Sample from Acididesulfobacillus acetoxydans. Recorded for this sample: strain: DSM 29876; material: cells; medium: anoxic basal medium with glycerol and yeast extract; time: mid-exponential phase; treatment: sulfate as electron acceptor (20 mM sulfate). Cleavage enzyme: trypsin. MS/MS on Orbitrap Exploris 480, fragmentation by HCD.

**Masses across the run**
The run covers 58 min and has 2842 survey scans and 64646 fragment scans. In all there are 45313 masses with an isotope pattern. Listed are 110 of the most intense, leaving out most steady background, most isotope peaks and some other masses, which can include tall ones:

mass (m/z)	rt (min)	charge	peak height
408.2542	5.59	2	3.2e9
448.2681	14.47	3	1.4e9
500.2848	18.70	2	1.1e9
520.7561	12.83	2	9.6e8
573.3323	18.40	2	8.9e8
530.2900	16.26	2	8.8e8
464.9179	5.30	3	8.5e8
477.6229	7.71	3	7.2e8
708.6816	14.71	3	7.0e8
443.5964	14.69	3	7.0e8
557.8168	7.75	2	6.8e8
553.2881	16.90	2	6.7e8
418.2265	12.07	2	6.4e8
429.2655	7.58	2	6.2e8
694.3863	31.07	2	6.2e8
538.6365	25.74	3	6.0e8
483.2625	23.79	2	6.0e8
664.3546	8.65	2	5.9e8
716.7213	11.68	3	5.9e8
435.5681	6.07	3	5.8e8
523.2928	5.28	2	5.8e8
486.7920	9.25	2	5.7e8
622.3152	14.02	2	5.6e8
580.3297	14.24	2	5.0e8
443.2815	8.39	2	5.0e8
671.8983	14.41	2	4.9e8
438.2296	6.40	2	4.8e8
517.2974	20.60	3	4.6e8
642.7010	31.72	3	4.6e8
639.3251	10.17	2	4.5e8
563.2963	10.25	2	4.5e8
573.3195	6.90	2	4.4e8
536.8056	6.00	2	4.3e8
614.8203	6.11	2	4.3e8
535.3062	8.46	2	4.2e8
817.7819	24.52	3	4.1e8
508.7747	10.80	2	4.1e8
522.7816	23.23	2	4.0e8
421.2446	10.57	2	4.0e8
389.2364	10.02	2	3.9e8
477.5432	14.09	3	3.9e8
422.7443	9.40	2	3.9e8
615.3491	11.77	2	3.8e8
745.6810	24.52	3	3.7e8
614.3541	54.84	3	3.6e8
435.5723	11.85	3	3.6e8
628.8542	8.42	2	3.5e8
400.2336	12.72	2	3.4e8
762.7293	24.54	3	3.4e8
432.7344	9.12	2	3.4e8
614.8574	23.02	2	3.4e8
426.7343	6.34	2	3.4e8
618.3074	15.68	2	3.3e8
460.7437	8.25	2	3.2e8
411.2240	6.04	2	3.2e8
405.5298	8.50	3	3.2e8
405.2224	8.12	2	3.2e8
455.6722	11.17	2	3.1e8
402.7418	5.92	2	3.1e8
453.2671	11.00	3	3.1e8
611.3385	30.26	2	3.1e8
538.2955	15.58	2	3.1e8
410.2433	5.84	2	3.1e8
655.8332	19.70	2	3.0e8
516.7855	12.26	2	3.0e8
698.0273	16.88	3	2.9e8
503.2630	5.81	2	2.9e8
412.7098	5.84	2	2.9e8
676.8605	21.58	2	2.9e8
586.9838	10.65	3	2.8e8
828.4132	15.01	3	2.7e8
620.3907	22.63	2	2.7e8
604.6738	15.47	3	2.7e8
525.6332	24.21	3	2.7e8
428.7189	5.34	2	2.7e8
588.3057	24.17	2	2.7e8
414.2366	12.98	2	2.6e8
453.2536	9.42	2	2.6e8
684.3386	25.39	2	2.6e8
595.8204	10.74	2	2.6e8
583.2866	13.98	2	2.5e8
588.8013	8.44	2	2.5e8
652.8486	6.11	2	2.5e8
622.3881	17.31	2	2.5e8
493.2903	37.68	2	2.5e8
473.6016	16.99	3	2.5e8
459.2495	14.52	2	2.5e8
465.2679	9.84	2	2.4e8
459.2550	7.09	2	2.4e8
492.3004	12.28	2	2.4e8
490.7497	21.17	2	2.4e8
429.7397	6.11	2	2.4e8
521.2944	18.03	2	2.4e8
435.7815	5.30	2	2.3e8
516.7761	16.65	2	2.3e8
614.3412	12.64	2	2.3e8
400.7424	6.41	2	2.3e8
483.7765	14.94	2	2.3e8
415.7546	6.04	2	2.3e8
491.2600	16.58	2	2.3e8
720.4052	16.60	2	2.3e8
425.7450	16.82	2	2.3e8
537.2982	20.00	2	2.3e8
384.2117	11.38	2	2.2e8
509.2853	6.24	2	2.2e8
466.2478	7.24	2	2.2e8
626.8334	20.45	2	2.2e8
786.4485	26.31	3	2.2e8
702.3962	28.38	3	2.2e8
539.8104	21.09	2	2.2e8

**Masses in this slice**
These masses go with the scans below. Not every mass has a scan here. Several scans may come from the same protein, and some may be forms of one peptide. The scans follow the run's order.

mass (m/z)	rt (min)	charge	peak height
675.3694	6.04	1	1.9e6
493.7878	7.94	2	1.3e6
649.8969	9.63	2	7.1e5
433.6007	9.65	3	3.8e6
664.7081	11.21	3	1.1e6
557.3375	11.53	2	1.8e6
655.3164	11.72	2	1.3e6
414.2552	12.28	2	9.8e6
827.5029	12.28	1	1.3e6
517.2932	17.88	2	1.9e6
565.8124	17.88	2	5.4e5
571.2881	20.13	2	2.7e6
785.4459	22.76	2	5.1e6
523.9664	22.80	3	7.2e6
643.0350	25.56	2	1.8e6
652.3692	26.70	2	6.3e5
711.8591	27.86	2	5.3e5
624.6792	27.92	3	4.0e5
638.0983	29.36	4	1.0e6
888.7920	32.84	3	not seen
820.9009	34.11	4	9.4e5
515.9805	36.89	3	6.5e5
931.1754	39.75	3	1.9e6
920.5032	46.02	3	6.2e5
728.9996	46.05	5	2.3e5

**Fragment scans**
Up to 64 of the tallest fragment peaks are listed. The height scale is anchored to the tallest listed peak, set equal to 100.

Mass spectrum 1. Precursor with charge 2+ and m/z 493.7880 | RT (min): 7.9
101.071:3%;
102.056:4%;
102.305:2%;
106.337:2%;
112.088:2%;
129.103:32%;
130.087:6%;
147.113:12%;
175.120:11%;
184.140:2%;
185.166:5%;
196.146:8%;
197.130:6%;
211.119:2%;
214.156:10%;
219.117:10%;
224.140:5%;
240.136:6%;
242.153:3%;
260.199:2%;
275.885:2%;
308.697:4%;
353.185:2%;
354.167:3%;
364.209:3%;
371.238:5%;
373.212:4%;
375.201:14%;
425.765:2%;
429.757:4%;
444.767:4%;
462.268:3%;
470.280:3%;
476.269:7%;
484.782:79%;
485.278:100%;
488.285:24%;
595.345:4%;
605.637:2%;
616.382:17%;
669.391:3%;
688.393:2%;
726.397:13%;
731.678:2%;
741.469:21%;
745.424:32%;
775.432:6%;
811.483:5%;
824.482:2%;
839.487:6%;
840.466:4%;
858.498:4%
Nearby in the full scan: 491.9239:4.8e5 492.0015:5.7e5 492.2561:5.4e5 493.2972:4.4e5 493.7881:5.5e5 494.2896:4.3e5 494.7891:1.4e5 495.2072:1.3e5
Peptide: QLEKLAER
Estimated probability: 0.99
Runners-up: none in contention
Labelled peaks: {"a1": 101.071, "immonium E": 102.056, "immonium R-NH3": 112.088, "y1": 175.120, "a2": 214.156, "b2-H2O": 224.140, "b2": 242.153, "y5^2+": 308.697, "b3-H2O": 353.185, "b3-NH3": 354.167, "y6-H2O^2+": 364.209, "y6^2+": 373.212, "y3": 375.201, "y7^2+": 429.757, "y4-H2O": 470.280, "precursor-H2O^2+": 484.782, "precursor-NH3^2+": 485.278, "y4": 488.285, "b5-NH3": 595.345, "y5": 616.382, "y6": 745.424, "y7": 858.498}

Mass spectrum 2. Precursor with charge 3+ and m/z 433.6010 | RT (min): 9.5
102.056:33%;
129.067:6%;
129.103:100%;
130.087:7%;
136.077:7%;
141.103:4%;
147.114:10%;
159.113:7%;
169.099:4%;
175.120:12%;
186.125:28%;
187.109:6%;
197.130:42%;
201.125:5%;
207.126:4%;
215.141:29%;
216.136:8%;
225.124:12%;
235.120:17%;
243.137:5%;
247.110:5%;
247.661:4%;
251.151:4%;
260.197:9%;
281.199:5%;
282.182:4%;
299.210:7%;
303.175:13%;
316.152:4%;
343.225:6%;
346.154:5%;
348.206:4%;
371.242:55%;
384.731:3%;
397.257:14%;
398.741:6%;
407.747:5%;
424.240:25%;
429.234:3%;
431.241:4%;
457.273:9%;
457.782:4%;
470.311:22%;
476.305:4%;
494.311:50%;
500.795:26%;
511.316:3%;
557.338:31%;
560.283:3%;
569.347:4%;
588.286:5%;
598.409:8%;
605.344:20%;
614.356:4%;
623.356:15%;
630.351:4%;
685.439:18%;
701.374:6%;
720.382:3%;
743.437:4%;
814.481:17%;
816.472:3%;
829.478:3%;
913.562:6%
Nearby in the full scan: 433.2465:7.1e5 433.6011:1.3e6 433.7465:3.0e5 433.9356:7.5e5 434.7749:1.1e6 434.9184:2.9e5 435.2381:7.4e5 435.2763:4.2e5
Peptide: GKISVESKVPVR
Estimated probability: 0.99
Runners-up: none in contention
Labelled peaks: {"immonium E": 102.056, "b3-H2O^2+": 141.103, "b2-NH3": 169.099, "y1": 175.120, "b2": 186.125, "b3-H2O": 281.199, "b3-NH3": 282.182, "b3": 299.210, "internal SVE": 316.152, "y6^2+": 343.225, "y3": 371.242, "y7-H2O^2+": 398.741, "y7^2+": 407.747, "internal ISVE": 429.234, "y8^2+": 457.273, "y4": 470.311, "y9^2+": 500.795, "y10^2+": 557.338, "y5": 598.409, "b6": 614.356, "y6": 685.439, "y7": 814.481, "b8": 829.478, "y8": 913.562}

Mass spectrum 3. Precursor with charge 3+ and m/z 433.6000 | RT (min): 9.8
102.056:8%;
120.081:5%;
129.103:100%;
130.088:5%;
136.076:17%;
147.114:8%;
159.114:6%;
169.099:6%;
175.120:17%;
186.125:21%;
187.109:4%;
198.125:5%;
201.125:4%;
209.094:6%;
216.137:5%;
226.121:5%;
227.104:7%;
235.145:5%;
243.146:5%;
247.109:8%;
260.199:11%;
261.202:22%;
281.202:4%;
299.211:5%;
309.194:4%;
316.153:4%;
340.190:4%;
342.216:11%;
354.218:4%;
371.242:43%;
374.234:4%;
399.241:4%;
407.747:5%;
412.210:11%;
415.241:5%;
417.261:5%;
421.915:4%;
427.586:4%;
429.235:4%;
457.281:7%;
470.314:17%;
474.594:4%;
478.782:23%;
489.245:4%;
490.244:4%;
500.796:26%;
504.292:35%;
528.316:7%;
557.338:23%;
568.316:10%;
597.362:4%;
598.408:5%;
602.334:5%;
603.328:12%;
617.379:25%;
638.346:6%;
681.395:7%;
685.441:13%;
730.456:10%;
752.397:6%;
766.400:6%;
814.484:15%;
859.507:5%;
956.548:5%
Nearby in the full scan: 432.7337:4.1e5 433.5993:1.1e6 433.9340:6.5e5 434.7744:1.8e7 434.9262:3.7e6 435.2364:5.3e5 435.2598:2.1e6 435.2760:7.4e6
The same precursor as scan 2 and at about the same time. Recurring here: scan 2's y4, y5, y6, y7, y7^2+, y8^2+, y9^2+ and y10^2+.
Peptide: GKISVESKVPVR
Estimated probability: 0.99
Runners-up: none in contention
Labelled peaks: {"immonium E": 102.056, "b2-NH3": 169.099, "y1": 175.120, "b2": 186.125, "b3-H2O": 281.202, "b3": 299.211, "internal SVE": 316.153, "y3-NH3": 354.218, "y3": 371.242, "y7^2+": 407.747, "b8^2+": 415.241, "internal ISVE": 429.235, "y8^2+": 457.281, "y4": 470.314, "y9^2+": 500.796, "y10^2+": 557.338, "y5": 598.408, "y6": 685.441, "y7": 814.484}
Looks chimeric with: NKVPEILSNKR [z=3] - b2 243.146, b3 342.216, y3 417.261, y4 504.292, b5 568.316, y5 617.379, b6 681.395, y7 859.507

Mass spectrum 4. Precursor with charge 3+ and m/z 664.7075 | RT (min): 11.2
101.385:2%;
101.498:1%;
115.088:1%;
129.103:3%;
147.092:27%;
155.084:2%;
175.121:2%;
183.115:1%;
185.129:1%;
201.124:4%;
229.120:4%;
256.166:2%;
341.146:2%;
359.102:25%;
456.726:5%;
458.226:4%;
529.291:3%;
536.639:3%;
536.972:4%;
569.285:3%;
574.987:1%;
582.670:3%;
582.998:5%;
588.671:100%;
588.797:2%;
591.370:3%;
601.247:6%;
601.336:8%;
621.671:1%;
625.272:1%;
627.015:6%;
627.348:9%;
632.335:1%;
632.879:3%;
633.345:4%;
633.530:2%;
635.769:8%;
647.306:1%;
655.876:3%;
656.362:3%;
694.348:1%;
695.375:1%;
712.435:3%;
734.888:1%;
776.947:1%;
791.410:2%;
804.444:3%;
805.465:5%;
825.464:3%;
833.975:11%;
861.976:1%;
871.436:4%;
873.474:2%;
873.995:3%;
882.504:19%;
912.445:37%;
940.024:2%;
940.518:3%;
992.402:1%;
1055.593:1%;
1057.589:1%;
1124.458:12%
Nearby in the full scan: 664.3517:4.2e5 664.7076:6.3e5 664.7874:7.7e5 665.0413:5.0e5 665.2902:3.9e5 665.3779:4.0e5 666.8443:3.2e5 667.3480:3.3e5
Peptide: IDPGGEIETRPIKGTRPR
Estimated probability: 0.99
Runners-up: none in contention
Labelled peaks: {"y1": 175.121, "a2": 201.124, "b2": 229.120, "internal PGGE": 341.146, "y16^3+": 588.671, "y10^2+": 591.370, "y17^3+": 627.015, "y17^3+ M+1": 627.348, "b13-NH3^2+": 695.375, "y12^2+": 712.435, "y13^2+": 776.947, "y14^2+": 805.465, "y15-NH3^2+": 825.464, "y15^2+": 833.975, "y16-NH3^2+": 873.995, "y16^2+": 882.504, "b9": 912.445, "y17^2+": 940.024, "y17^2+ M+1": 940.518}

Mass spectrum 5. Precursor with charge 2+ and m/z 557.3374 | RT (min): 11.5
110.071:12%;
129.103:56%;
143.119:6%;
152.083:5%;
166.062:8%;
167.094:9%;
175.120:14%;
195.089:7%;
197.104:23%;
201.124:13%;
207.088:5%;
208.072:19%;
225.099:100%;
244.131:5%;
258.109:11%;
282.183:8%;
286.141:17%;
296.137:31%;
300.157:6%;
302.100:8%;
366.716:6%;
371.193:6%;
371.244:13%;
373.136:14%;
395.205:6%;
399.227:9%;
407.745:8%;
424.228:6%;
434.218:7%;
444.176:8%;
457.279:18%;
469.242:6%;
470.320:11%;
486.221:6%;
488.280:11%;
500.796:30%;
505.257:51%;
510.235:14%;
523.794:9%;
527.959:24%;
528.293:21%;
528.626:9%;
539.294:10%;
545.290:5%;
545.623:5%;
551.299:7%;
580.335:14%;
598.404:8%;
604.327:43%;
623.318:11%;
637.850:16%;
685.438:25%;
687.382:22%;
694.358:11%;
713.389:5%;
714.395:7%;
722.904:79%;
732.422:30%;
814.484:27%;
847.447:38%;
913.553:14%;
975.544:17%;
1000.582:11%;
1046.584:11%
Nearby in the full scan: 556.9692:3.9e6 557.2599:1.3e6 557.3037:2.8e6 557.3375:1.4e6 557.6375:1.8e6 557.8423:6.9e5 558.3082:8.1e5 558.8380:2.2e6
Against scan 3, the neutral mass is about 185.12 Da lighter. The peaks in common include that scan's y1, y3, y5, y6, y7, y7^2+, y8^2+ and y9^2+.
Peptide: ISVESKVPVR
Estimated probability: 0.99
Runners-up: none in contention
Labelled peaks: {"y1": 175.120, "b2": 201.124, "b3-H2O": 282.183, "y3": 371.244, "y7-NH3^2+": 399.227, "y7^2+": 407.745, "y8^2+": 457.279, "y9^2+": 500.796, "y5": 598.404, "y6": 685.438, "y7": 814.484, "y8": 913.553, "y9": 1000.582}
Looks chimeric with: SHAVDLAKDKVAMQR [z=3] - b2 225.099, b3 296.137, b4 395.205, y3 434.218, y4 505.257, b5 510.235, y5 604.327, b6 623.318, b7 694.358, y6 732.422, y7 847.447, y8 975.544, y9 1046.584

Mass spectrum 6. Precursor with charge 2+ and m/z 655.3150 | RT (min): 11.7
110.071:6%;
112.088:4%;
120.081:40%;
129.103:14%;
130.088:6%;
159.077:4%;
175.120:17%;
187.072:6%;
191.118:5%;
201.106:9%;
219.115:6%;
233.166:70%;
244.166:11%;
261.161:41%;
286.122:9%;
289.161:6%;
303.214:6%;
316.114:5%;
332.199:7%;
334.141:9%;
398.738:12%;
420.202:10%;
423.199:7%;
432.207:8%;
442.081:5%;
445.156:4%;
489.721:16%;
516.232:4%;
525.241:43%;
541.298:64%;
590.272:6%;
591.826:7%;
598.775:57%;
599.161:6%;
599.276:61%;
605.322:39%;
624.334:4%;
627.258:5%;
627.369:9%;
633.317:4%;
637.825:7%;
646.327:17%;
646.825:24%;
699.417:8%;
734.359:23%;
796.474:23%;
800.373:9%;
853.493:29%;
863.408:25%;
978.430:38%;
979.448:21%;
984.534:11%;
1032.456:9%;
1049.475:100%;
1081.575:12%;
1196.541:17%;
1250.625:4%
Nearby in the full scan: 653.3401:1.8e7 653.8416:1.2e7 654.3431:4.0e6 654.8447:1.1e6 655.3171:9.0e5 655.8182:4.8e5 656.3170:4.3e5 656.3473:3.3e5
Peptide: IFADEEGKMNR
Estimated probability: 0.99
Runners-up: none in contention
Labelled peaks: {"immonium R-NH3": 112.088, "immonium F": 120.081, "internal AD-CO": 159.077, "y1": 175.120, "internal AD": 187.072, "internal FA-CO": 191.118, "internal FA": 219.115, "a2": 233.166, "b2": 261.161, "y2": 289.161, "internal ADE": 316.114, "b3": 332.199, "internal FAD": 334.141, "y3": 420.202, "y7-H2O^2+": 423.199, "y7^2+": 432.207, "internal ADEE": 445.156, "y8^2+": 489.721, "y9-H2O^2+": 516.232, "y9^2+": 525.241, "y10^2+": 598.775, "y10^2+ M+1": 599.276, "y5": 605.322, "y6": 734.359, "y7": 863.408, "y8": 978.430, "y9-NH3": 1032.456, "y9": 1049.475, "y10": 1196.541}

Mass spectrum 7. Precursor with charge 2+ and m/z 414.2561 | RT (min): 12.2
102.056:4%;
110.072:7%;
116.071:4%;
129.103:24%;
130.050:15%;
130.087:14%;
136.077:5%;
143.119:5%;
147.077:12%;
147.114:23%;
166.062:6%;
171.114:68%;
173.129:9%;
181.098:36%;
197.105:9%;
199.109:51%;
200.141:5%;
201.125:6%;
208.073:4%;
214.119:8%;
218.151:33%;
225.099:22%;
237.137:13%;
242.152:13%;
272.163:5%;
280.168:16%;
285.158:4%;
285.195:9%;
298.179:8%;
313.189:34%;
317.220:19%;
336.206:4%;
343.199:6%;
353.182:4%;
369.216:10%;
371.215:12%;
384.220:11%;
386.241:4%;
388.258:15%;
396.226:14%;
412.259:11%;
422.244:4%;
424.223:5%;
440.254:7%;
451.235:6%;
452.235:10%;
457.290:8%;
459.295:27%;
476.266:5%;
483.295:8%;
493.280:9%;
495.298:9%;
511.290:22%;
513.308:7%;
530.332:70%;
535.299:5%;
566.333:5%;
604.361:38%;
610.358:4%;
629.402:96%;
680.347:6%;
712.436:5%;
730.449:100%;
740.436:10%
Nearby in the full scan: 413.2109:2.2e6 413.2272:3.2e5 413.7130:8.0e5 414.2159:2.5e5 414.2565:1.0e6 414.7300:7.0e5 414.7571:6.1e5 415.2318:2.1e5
Peptide: PTVAAAVAK
Estimated probability: 0.99
Runners-up: none in contention
Labelled peaks: {"y1-H2O": 129.103, "y1-NH3": 130.087, "y1": 147.114, "a2": 171.114, "b2-H2O": 181.098, "b2": 199.109, "y2-H2O": 200.141, "y2-NH3": 201.125, "internal AAA": 214.119, "y2": 218.151, "internal VAA": 242.152, "internal TVA": 272.163, "b3-H2O": 280.168, "b3": 298.179, "internal VAAA": 313.189, "y3": 317.220, "internal TVAA": 343.199, "b4": 369.216, "y4": 388.258, "a5": 412.259, "b5-H2O": 422.244, "b5": 440.254, "y5": 459.295, "a6": 483.295, "b6-H2O": 493.280, "b6": 511.290, "y6-NH3": 513.308, "y6": 530.332, "b7": 610.358, "y7": 629.402, "y8-H2O": 712.436, "y8": 730.449}

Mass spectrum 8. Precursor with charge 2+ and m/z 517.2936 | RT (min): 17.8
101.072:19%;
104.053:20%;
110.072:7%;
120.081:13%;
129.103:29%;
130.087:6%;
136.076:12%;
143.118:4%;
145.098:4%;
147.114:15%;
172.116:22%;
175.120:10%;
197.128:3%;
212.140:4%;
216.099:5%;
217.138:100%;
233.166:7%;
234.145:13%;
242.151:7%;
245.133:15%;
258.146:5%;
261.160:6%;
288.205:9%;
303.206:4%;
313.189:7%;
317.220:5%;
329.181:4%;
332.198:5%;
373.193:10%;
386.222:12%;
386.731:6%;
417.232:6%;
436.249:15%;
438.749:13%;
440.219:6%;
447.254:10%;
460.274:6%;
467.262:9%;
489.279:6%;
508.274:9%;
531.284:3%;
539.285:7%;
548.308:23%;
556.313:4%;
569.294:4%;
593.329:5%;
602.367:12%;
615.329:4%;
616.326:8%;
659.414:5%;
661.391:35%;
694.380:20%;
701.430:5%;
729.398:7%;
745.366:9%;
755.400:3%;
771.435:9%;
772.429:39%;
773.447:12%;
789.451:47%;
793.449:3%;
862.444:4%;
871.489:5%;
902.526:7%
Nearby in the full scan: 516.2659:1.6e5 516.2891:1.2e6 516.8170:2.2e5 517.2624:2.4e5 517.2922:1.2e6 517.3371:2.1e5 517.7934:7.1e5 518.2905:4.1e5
Peptide: MIQLTNVSK
Estimated probability: 0.99
Runners-up: none in contention
Labelled peaks: {"immonium Q": 101.072, "immonium M": 104.053, "y1-H2O": 129.103, "y1-NH3": 130.087, "y1": 147.114, "internal TN": 216.099, "a2": 217.138, "y2": 234.145, "internal IQ": 242.151, "b2": 245.133, "internal LTN": 329.181, "b3": 373.193, "y7-H2O^2+": 386.222, "y4": 447.254, "y5-NH3": 531.284, "y5": 548.308, "y6": 661.391, "y7-H2O": 771.435, "y7-NH3": 772.429, "y7": 789.451, "y8": 902.526}

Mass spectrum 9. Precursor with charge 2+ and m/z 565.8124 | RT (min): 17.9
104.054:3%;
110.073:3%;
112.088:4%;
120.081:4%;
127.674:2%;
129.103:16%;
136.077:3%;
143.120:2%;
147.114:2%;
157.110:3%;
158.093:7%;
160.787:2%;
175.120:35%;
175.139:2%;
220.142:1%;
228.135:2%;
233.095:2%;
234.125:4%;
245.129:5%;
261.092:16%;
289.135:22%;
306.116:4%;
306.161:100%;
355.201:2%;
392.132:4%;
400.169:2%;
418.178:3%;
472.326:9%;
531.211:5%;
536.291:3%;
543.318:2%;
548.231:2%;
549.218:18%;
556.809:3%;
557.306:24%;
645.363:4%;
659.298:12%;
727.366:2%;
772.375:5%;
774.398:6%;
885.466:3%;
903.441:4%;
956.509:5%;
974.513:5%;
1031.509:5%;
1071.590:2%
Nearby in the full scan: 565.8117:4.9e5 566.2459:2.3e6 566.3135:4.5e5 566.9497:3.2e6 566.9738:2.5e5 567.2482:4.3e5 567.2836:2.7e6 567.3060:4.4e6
Peptide: RQGMADLLAR
Estimated probability: 0.99
Runners-up: none in contention
Labelled peaks: {"immonium M": 104.054, "immonium R-NH3": 112.088, "y1-H2O": 157.110, "y1-NH3": 158.093, "y1": 175.120, "y4": 472.326, "precursor-H2O^2+": 556.809, "b6": 659.298, "b7": 772.375, "b8": 885.466, "b9": 956.509, "y9": 974.513}

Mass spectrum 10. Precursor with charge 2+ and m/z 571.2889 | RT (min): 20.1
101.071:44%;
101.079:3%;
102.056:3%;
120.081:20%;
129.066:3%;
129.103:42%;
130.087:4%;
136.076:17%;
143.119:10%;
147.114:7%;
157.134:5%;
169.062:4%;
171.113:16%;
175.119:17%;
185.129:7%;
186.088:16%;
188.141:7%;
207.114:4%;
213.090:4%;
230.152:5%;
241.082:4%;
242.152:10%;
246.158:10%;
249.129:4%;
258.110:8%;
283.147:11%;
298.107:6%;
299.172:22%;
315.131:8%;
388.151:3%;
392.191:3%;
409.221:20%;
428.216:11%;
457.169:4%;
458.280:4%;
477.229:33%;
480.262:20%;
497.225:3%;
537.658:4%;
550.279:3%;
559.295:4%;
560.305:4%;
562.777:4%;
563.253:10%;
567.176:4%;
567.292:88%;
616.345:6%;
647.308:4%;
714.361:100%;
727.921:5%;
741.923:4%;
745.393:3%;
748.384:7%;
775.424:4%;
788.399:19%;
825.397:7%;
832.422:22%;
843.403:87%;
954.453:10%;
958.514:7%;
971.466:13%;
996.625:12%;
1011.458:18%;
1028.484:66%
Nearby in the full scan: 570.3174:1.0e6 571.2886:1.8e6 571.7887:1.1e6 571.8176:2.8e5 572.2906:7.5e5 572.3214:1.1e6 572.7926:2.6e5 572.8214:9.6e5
Peptide: LGQEFSAYAR
Estimated probability: 0.99
Runners-up: none in contention
Labelled peaks: {"immonium Q": 101.071, "immonium E": 102.056, "immonium F": 120.081, "immonium Y": 136.076, "a2": 143.119, "b2": 171.113, "y1": 175.119, "internal GQ": 186.088, "y2": 246.158, "internal QE": 258.110, "b3": 299.172, "internal GQE": 315.131, "y3-NH3": 392.191, "y3": 409.221, "b4": 428.216, "y8-H2O^2+": 477.229, "y4": 480.262, "precursor-NH3^2+": 562.777, "y5": 567.292, "y6": 714.361, "y7-H2O": 825.397, "y7": 843.403, "y8": 971.466, "y9-NH3": 1011.458, "y9": 1028.484}

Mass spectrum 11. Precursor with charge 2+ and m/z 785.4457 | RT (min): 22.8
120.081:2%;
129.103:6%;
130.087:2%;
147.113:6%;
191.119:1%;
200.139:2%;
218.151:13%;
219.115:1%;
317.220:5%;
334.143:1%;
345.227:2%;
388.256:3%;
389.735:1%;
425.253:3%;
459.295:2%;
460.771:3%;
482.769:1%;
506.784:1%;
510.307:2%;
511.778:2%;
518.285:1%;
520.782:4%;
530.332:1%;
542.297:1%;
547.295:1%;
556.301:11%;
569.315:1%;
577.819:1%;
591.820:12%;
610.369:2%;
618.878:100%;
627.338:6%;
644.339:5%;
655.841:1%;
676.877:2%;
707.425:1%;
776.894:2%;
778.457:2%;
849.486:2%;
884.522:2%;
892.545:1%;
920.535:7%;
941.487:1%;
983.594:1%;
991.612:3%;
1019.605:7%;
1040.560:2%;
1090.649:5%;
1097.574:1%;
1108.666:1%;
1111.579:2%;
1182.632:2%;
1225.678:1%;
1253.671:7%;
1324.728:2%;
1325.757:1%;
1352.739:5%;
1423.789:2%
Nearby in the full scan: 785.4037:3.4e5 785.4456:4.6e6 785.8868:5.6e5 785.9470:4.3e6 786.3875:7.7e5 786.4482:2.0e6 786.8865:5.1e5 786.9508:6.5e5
Relative to scan 7, this peptide measures about 742.38 Da heavier. Recurring here: that scan's y1, y2, y3, y4, y5 and y6. Moved by the same mass: that scan's b2 to 941.487 (b9 here), b3 to 1040.560 (b10 here), b5 to 1182.632 (b12 here), b6 to 1253.671 (b13 here), b7 to 1352.739 (b14 here).
Peptide: AFDPRVGPTVAAAVAK
Estimated probability: 0.99
Runners-up: none in contention
Labelled peaks: {"immonium F": 120.081, "y1-H2O": 129.103, "y1-NH3": 130.087, "y1": 147.113, "a2": 191.119, "y2-H2O": 200.139, "y2": 218.151, "b2": 219.115, "y3": 317.220, "b3": 334.143, "y4": 388.256, "y5": 459.295, "b10-H2O^2+": 511.778, "b10^2+": 520.782, "y6": 530.332, "b11-H2O^2+": 547.295, "b11^2+": 556.301, "b12^2+": 591.820, "y13-NH3^2+": 610.369, "y13^2+": 618.878, "b13^2+": 627.338, "b14^2+": 676.877, "y10": 884.522, "b9": 941.487, "y11": 983.594, "b10": 1040.560, "b12": 1182.632, "a13": 1225.678, "b13": 1253.671, "b14": 1352.739, "b15": 1423.789}

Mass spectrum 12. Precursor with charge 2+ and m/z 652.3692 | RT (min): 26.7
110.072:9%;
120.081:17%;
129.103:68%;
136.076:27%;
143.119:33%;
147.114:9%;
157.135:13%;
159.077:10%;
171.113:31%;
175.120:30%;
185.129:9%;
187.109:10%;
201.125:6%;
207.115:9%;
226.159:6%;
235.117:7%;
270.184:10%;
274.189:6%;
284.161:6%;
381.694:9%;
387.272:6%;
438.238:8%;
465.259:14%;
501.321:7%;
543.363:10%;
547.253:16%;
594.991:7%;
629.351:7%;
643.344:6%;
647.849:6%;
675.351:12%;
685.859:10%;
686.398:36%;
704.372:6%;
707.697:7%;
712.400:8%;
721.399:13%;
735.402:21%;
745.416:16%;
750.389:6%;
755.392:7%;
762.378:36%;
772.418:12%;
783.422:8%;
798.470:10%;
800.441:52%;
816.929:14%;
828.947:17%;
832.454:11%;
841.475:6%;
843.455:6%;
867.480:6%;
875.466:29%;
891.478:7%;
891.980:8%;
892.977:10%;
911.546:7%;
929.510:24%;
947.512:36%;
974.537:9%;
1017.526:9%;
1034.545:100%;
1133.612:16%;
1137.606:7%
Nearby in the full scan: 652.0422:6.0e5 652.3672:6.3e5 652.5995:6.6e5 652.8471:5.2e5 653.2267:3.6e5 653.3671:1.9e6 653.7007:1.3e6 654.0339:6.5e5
Peptide: GLVSFNGQNLVR
Estimated probability: 0.90
Runners-up: none in contention
Labelled peaks: {"immonium F": 120.081, "a2": 143.119, "b2": 171.113, "y1": 175.120, "internal VS": 187.109, "b3": 270.184, "y2": 274.189, "y3": 387.272, "y4": 501.321, "b7": 675.351, "y6": 686.398, "y7-NH3": 783.422, "y7": 800.441, "y8": 947.512, "y9-NH3": 1017.526, "y9": 1034.545, "y10": 1133.612}
Looks chimeric with: TGSIKPHTKFSGEVYVLSKEEGGR [z=4] - b2 159.077, y5 547.253, b7 721.399, y7 762.378, y8 875.466, y9 974.537

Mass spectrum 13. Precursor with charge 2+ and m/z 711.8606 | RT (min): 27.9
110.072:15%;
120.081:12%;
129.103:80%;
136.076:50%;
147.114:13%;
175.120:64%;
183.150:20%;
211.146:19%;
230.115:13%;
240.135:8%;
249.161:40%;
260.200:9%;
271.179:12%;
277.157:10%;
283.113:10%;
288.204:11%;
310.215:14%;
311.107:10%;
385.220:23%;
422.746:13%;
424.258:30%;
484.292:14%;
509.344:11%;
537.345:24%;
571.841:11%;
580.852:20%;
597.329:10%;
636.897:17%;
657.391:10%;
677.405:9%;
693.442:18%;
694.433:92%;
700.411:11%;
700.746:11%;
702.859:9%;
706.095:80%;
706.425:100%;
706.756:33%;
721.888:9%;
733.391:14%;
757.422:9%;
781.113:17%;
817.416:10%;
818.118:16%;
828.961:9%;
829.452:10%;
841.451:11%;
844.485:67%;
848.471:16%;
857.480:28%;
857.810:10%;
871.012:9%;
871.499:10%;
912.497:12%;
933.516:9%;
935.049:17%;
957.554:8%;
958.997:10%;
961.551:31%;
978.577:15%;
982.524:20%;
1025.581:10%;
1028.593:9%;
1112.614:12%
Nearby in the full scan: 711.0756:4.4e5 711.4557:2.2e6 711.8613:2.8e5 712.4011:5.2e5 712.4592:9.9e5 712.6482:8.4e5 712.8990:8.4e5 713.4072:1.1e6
Peptide: M(ox)YSLADLNPVQR
Estimated probability: 0.90
Runners-up: none in contention
Labelled peaks: {"immonium Y": 136.076, "y1": 175.120, "a2": 283.113, "b2": 311.107, "y3-NH3": 385.220, "precursor-H2O^2+": 702.859, "y7": 841.451, "y8": 912.497, "y9": 1025.581, "y10": 1112.614}

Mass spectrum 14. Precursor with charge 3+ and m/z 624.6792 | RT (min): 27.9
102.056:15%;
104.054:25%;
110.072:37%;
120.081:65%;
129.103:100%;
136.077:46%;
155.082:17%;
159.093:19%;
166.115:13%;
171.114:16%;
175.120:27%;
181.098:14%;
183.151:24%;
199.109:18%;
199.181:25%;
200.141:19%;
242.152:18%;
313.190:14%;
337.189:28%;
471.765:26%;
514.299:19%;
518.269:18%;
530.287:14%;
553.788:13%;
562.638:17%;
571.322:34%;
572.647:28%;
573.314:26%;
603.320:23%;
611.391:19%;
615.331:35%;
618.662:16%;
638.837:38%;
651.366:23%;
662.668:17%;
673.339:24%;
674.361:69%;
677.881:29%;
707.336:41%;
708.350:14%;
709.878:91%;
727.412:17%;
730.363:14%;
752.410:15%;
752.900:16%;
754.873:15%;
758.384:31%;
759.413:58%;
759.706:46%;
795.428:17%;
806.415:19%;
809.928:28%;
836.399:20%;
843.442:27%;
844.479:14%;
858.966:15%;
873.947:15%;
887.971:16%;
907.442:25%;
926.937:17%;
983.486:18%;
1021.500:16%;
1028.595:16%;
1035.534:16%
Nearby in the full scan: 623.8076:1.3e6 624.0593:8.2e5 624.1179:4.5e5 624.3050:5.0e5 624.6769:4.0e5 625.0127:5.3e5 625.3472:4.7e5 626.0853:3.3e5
Peptide: VGPTVAAAVAKAAM(ox)ESGVAR
Estimated probability: 0.99
Runners-up: none in contention
Labelled peaks: {"immonium E": 102.056, "immonium M": 104.054, "a2": 129.103, "y1": 175.120, "internal VAA": 242.152, "internal VAAA": 313.190, "b4-H2O": 337.189, "y10^2+": 518.269, "y11^2+": 553.788, "y12-CH4SO^2+": 571.322, "y18^3+": 572.647, "y12^2+": 603.320, "y13^2+": 638.837, "y14^2+": 674.361, "y15-CH4SO^2+": 677.881, "y15^2+": 709.878, "y16-CH4SO^2+": 727.412, "y16^2+": 759.413, "y8": 836.399, "y9-CH4SO": 843.442, "y9": 907.442, "y10": 1035.534}

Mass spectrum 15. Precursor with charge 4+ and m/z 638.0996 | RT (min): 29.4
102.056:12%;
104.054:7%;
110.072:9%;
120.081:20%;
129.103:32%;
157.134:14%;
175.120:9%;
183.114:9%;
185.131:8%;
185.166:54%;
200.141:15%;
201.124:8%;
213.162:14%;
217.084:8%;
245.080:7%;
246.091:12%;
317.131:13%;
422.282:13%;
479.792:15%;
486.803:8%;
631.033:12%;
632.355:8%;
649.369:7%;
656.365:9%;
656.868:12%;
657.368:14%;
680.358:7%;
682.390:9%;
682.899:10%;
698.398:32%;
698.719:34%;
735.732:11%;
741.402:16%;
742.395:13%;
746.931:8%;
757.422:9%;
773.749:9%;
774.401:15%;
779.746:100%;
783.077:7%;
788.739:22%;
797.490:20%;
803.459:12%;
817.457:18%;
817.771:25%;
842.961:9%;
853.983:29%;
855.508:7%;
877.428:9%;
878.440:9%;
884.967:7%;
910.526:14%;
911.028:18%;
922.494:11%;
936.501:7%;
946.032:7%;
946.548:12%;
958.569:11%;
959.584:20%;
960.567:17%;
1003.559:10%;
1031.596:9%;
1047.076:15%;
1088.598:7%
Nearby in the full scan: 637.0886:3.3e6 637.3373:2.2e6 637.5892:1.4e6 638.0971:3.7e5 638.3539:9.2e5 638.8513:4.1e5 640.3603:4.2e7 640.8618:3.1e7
Peptide: VIDESDALTNKLYDEIRAKTVR
Estimated probability: 0.99
Runners-up: none in contention
Labelled peaks: {"immonium E": 102.056, "y1": 175.120, "a2": 185.166, "b2": 213.162, "y7^2+": 422.282, "y8^2+": 486.803, "y16^3+": 631.033, "y11^2+": 682.390, "y19^3+": 741.402, "y20^3+": 779.746, "y13^2+": 803.459, "y14^2+": 853.983, "y15^2+": 910.526, "y15^2+ M+1": 911.028, "y16^2+": 946.032, "y17^2+": 1003.559, "y18^2+": 1047.076}

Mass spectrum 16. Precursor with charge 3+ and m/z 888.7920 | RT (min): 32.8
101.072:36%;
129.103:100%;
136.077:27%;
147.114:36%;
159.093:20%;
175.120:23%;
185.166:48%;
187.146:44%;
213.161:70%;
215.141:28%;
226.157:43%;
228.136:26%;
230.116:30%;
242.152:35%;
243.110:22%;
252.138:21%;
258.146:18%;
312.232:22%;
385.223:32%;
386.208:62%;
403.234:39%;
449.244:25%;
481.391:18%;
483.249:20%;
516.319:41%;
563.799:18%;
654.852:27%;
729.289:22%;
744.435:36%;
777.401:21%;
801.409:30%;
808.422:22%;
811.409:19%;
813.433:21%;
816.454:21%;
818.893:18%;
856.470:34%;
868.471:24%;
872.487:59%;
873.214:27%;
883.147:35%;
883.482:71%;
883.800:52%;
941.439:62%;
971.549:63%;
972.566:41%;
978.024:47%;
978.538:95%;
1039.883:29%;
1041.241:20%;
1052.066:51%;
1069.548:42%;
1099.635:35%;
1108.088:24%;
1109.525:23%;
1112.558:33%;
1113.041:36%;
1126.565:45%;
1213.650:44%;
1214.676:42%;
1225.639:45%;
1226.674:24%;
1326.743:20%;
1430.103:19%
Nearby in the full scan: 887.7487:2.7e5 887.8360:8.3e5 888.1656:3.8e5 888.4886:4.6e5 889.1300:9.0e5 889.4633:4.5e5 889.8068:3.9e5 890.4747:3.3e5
Peptide: VIVDNGNNDPATQLNQVQDLIQQK
Estimated probability: 0.99
Runners-up: none in contention
Labelled peaks: {"immonium Q": 101.072, "y1-H2O": 129.103, "y1": 147.114, "a2": 185.166, "b2": 213.161, "y2-NH3": 258.146, "b3": 312.232, "y3-H2O": 385.223, "y3-NH3": 386.208, "y3": 403.234, "y4": 516.319, "y6": 744.435, "y7": 872.487, "b9": 941.439, "y8": 971.549, "y9": 1099.635, "b11": 1109.525, "y10": 1213.650, "y11": 1326.743}

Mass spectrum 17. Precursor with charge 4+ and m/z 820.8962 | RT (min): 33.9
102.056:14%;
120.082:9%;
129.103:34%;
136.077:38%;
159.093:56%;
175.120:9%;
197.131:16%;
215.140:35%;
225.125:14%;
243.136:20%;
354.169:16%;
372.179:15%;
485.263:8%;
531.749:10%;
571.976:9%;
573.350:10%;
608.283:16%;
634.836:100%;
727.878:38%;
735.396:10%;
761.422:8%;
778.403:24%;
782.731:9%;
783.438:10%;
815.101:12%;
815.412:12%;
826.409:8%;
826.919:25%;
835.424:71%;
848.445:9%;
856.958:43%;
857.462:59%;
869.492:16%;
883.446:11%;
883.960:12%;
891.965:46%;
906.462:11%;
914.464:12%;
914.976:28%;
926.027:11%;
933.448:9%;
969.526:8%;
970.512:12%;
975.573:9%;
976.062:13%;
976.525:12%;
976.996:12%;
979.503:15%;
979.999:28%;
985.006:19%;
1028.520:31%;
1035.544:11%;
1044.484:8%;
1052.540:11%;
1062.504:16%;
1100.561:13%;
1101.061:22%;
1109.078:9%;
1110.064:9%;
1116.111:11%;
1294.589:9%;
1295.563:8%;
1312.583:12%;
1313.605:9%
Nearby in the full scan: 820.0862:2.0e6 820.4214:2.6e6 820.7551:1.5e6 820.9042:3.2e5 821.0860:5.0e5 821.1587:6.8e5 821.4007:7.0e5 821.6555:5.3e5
Peptide: EAAQHAPDLEYSWLNTWPTTPSPDLRER
Estimated probability: 0.90
Runners-up: none in contention
Labelled peaks: {"a1": 102.056, "immonium Y": 136.077, "immonium W": 159.093, "y1": 175.120, "internal LE-CO": 215.140, "internal LE-H2O": 225.125, "internal LE": 243.136, "y8^2+": 485.263, "b10^2+": 531.749, "y4": 573.350, "b6": 608.283, "y11^2+": 634.836, "y12^2+": 727.878, "y13^2+": 778.403, "y14^2+": 835.424, "y15-NH3^2+": 883.446, "y15^2+": 891.965, "b9": 933.448, "y8": 969.526, "y16^2+": 985.006, "y17^2+": 1028.520, "b10-H2O": 1044.484, "y18^2+": 1110.064, "b12-H2O": 1294.589, "b12-NH3": 1295.563, "b12": 1312.583}

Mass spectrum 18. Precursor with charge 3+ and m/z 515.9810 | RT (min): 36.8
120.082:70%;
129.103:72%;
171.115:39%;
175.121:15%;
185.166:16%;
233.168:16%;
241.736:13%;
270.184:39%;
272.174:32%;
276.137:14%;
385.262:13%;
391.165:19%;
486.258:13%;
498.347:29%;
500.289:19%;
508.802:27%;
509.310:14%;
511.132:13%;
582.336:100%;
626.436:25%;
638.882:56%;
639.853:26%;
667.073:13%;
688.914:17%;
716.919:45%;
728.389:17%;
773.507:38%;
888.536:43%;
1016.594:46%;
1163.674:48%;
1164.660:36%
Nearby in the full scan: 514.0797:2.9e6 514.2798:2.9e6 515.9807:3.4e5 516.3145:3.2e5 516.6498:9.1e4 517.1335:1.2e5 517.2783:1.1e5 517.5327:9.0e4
Peptide: IGVIFQDFKLLPR
Estimated probability: 0.99
Runners-up: none in contention
Labelled peaks: {"immonium F": 120.082, "b2": 171.115, "y1": 175.121, "b3": 270.184, "y2": 272.174, "internal FQ": 276.137, "y3": 385.262, "internal FQD": 391.165, "y4": 498.347, "y8-NH3^2+": 500.289, "y8^2+": 508.802, "y9^2+": 582.336, "y5": 626.436, "y10^2+": 638.882, "y12^2+": 716.919, "y6": 773.507, "y7": 888.536, "y8": 1016.594, "y9": 1163.674}

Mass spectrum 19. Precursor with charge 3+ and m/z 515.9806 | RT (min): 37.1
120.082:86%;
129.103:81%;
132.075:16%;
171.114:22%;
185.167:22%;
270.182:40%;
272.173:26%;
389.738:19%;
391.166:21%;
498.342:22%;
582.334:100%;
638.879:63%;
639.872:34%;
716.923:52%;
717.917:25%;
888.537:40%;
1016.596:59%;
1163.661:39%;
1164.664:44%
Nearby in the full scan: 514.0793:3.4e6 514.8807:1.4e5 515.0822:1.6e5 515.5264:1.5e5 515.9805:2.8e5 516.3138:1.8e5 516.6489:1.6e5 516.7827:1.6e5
Same precursor as scan 18 and at about the same time. Shared peaks include that scan's y2, y4, y7, y8, y9, y9^2+, y10^2+ and y12^2+.
Peptide: IGVIFQDFKLLPR
Estimated probability: 0.99
Runners-up: none in contention
Labelled peaks: {"immonium F": 120.082, "b2": 171.114, "b3": 270.182, "y2": 272.173, "internal FQD": 391.166, "y4": 498.342, "y9^2+": 582.334, "y10^2+": 638.879, "y12^2+": 716.923, "y7": 888.537, "y8": 1016.596, "y9": 1163.661, "y9 M+1": 1164.664}

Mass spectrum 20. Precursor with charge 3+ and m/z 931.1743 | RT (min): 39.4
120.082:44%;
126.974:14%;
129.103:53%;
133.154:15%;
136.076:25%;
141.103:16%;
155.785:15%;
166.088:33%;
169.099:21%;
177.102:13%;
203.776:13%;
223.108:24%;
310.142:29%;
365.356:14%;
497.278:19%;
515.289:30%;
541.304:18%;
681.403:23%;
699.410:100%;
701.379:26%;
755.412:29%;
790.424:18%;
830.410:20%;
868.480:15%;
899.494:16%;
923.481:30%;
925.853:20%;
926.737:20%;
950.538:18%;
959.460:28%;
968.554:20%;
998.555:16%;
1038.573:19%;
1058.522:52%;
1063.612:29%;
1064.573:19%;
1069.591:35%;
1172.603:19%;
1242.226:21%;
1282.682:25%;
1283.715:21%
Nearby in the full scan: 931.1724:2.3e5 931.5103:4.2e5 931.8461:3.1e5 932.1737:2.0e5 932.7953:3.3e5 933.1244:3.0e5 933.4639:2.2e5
Peptide: LAKGETVPATINSPLQLVEKGTSFSGF
Estimated probability: 0.90
Runners-up: none in contention
Labelled peaks: {"immonium F": 120.082, "internal PA-CO": 141.103, "y1": 166.088, "internal PA": 169.099, "y2": 223.108, "y3": 310.142, "internal PATIN": 497.278, "b7-H2O": 681.403, "b7": 699.410, "y14^2+": 755.412, "y15-NH3^2+": 790.424, "y8": 830.410, "b10-H2O": 950.538, "y9": 959.460, "b10": 968.554, "y10": 1058.522, "b11-H2O": 1063.612}

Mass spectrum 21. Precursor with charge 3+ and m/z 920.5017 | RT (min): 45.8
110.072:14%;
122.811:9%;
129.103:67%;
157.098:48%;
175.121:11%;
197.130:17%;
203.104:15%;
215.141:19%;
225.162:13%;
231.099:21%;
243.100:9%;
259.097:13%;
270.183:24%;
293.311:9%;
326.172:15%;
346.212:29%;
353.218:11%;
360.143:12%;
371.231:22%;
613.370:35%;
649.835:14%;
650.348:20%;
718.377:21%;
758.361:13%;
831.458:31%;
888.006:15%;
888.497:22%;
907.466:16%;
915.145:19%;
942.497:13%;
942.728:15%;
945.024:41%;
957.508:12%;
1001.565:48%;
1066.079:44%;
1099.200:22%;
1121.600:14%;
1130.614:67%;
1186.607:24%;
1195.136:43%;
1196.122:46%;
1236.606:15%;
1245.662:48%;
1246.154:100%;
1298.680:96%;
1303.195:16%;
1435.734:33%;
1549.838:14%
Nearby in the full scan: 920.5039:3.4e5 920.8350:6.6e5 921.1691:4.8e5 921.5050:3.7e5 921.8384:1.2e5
Peptide: GVLTEEELNIILHPLEMTNPGIAGAK
Estimated probability: 0.98
Runners-up: none in contention
Labelled peaks: {"immonium H": 110.072, "a2": 129.103, "b2": 157.098, "internal LT-H2O": 197.130, "internal TE-CO": 203.104, "internal LT": 215.141, "internal TE": 231.099, "b3": 270.183, "y4": 346.212, "b4-H2O": 353.218, "internal TEE": 360.143, "b4": 371.231, "y7": 613.370, "y13^2+": 649.835, "y14^2+": 718.377, "b7": 758.361, "y16^2+": 831.458, "y17^2+": 888.006, "y18^2+": 945.024, "b17-H2O^2+": 957.508, "y19^2+": 1001.565, "y20^2+": 1066.079, "y21-H2O^2+": 1121.600, "y21^2+": 1130.614, "y22-NH3^2+": 1186.607, "y22^2+": 1195.136, "y23^2+": 1245.662, "y23^2+ M+1": 1246.154, "y13": 1298.680, "y14": 1435.734}

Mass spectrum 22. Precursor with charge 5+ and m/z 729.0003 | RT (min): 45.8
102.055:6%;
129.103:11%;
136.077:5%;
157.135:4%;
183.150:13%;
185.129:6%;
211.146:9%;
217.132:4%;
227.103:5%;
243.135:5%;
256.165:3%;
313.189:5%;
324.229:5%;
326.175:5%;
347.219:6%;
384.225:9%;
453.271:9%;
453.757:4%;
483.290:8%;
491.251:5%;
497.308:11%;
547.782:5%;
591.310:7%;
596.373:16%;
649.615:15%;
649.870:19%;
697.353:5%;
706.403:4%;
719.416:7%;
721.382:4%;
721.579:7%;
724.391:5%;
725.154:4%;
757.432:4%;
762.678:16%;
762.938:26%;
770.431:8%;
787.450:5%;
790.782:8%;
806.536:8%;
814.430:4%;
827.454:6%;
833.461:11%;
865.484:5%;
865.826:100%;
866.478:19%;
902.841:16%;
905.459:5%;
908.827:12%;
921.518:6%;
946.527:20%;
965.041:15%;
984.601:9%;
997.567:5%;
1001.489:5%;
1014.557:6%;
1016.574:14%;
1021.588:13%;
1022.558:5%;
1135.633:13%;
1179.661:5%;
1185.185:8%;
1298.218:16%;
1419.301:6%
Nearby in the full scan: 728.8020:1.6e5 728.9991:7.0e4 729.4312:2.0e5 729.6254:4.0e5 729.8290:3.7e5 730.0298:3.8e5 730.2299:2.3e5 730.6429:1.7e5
Peptide: no peptide assigned

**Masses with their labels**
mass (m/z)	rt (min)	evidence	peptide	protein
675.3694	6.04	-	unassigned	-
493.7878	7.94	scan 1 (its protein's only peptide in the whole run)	QLEKLAER	Glutamate N-acetyltransferase (A0A8S0XZF8) (rests on one peptide)
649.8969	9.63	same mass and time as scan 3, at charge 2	GKISVESKVPVR	Malate dehydrogenase (Oxaloacetate-decarboxylating) (A0A8S0XCG2)
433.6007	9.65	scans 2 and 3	GKISVESKVPVR	Malate dehydrogenase (Oxaloacetate-decarboxylating) (A0A8S0XCG2)
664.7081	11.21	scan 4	IDPGGEIETRPIKGTRPR	aminodeoxychorismate synthase (A0A8S0WNA5)
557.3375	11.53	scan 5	ISVESKVPVR	Malate dehydrogenase (Oxaloacetate-decarboxylating) (A0A8S0XCG2)
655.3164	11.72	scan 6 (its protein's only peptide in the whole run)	IFADEEGKMNR	dtd (rests on one peptide)
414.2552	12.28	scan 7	PTVAAAVAK	Malate dehydrogenase (Oxaloacetate-decarboxylating) (A0A8S0XCG2)
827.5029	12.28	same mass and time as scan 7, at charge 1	PTVAAAVAK	Malate dehydrogenase (Oxaloacetate-decarboxylating) (A0A8S0XCG2)
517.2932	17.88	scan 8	MIQLTNVSK	ftsE
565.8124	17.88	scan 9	RQGMADLLAR	ATP-dependent helicase/deoxyribonuclease subunit B (A0A8S0XBZ3)
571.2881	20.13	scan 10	LGQEFSAYAR	Aspartate ammonia-lyase (A0A8S0WDQ2)
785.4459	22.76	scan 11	AFDPRVGPTVAAAVAK	Malate dehydrogenase (Oxaloacetate-decarboxylating) (A0A8S0XCG2)
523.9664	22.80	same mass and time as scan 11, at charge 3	AFDPRVGPTVAAAVAK	Malate dehydrogenase (Oxaloacetate-decarboxylating) (A0A8S0XCG2)
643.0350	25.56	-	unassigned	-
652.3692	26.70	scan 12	GLVSFNGQNLVR	ftsE
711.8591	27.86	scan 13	M(ox)YSLADLNPVQR	ATP-dependent DNA helicase PcrA (A0A8S0W4G3)
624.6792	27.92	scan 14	VGPTVAAAVAKAAM(ox)ESGVAR	Malate dehydrogenase (Oxaloacetate-decarboxylating) (A0A8S0XCG2)
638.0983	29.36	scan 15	VIDESDALTNKLYDEIRAKTVR	Universal stress protein UspA-like protein (A0A8S0VVN4)
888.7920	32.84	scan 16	VIVDNGNNDPATQLNQVQDLIQQK	D-ribose-binding protein (A0A8S0X6Z2)
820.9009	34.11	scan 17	EAAQHAPDLEYSWLNTWPTTPSPDLRER	Universal stress protein UspA-like protein (A0A8S0VVN4)
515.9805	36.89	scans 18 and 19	IGVIFQDFKLLPR	ftsE
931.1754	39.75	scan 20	LAKGETVPATINSPLQLVEKGTSFSGF	D-ribose-binding protein (A0A8S0X6Z2)
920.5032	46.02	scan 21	GVLTEEELNIILHPLEMTNPGIAGAK	Aspartate ammonia-lyase (A0A8S0WDQ2)
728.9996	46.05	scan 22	unassigned	-

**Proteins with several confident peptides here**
- Scans 2, 3, 5, 7, 11 and 14: 5 peptides of Malate dehydrogenase (Oxaloacetate-decarboxylating) (DEACI_2825, A0A8S0XCG2). These scans cover residues 16-27 and 366-390 of its 409 residues.
- Scans 8, 12, 18 and 19: 3 peptides of Cell division ATP-binding protein FtsE (ftsE, A0A8S0WDZ0). These scans cover residues 1-9, 57-68 and 81-93 of its 228 residues.
- Scans 10 and 21: 2 peptides of Aspartate ammonia-lyase (DEACI_0064, A0A8S0WDQ2). These scans cover residues 193-202 and 439-464 of its 468 residues.
- Scans 15 and 17: 2 peptides of Universal stress protein UspA-like protein (DEACI_0472, A0A8S0VVN4). These scans cover residues 45-94 of its 177 residues.
- Scans 16 and 20: 2 peptides of D-ribose-binding protein (DEACI_0201, A0A8S0X6Z2). These scans cover residues 73-96 and 291-317 of its 317 residues.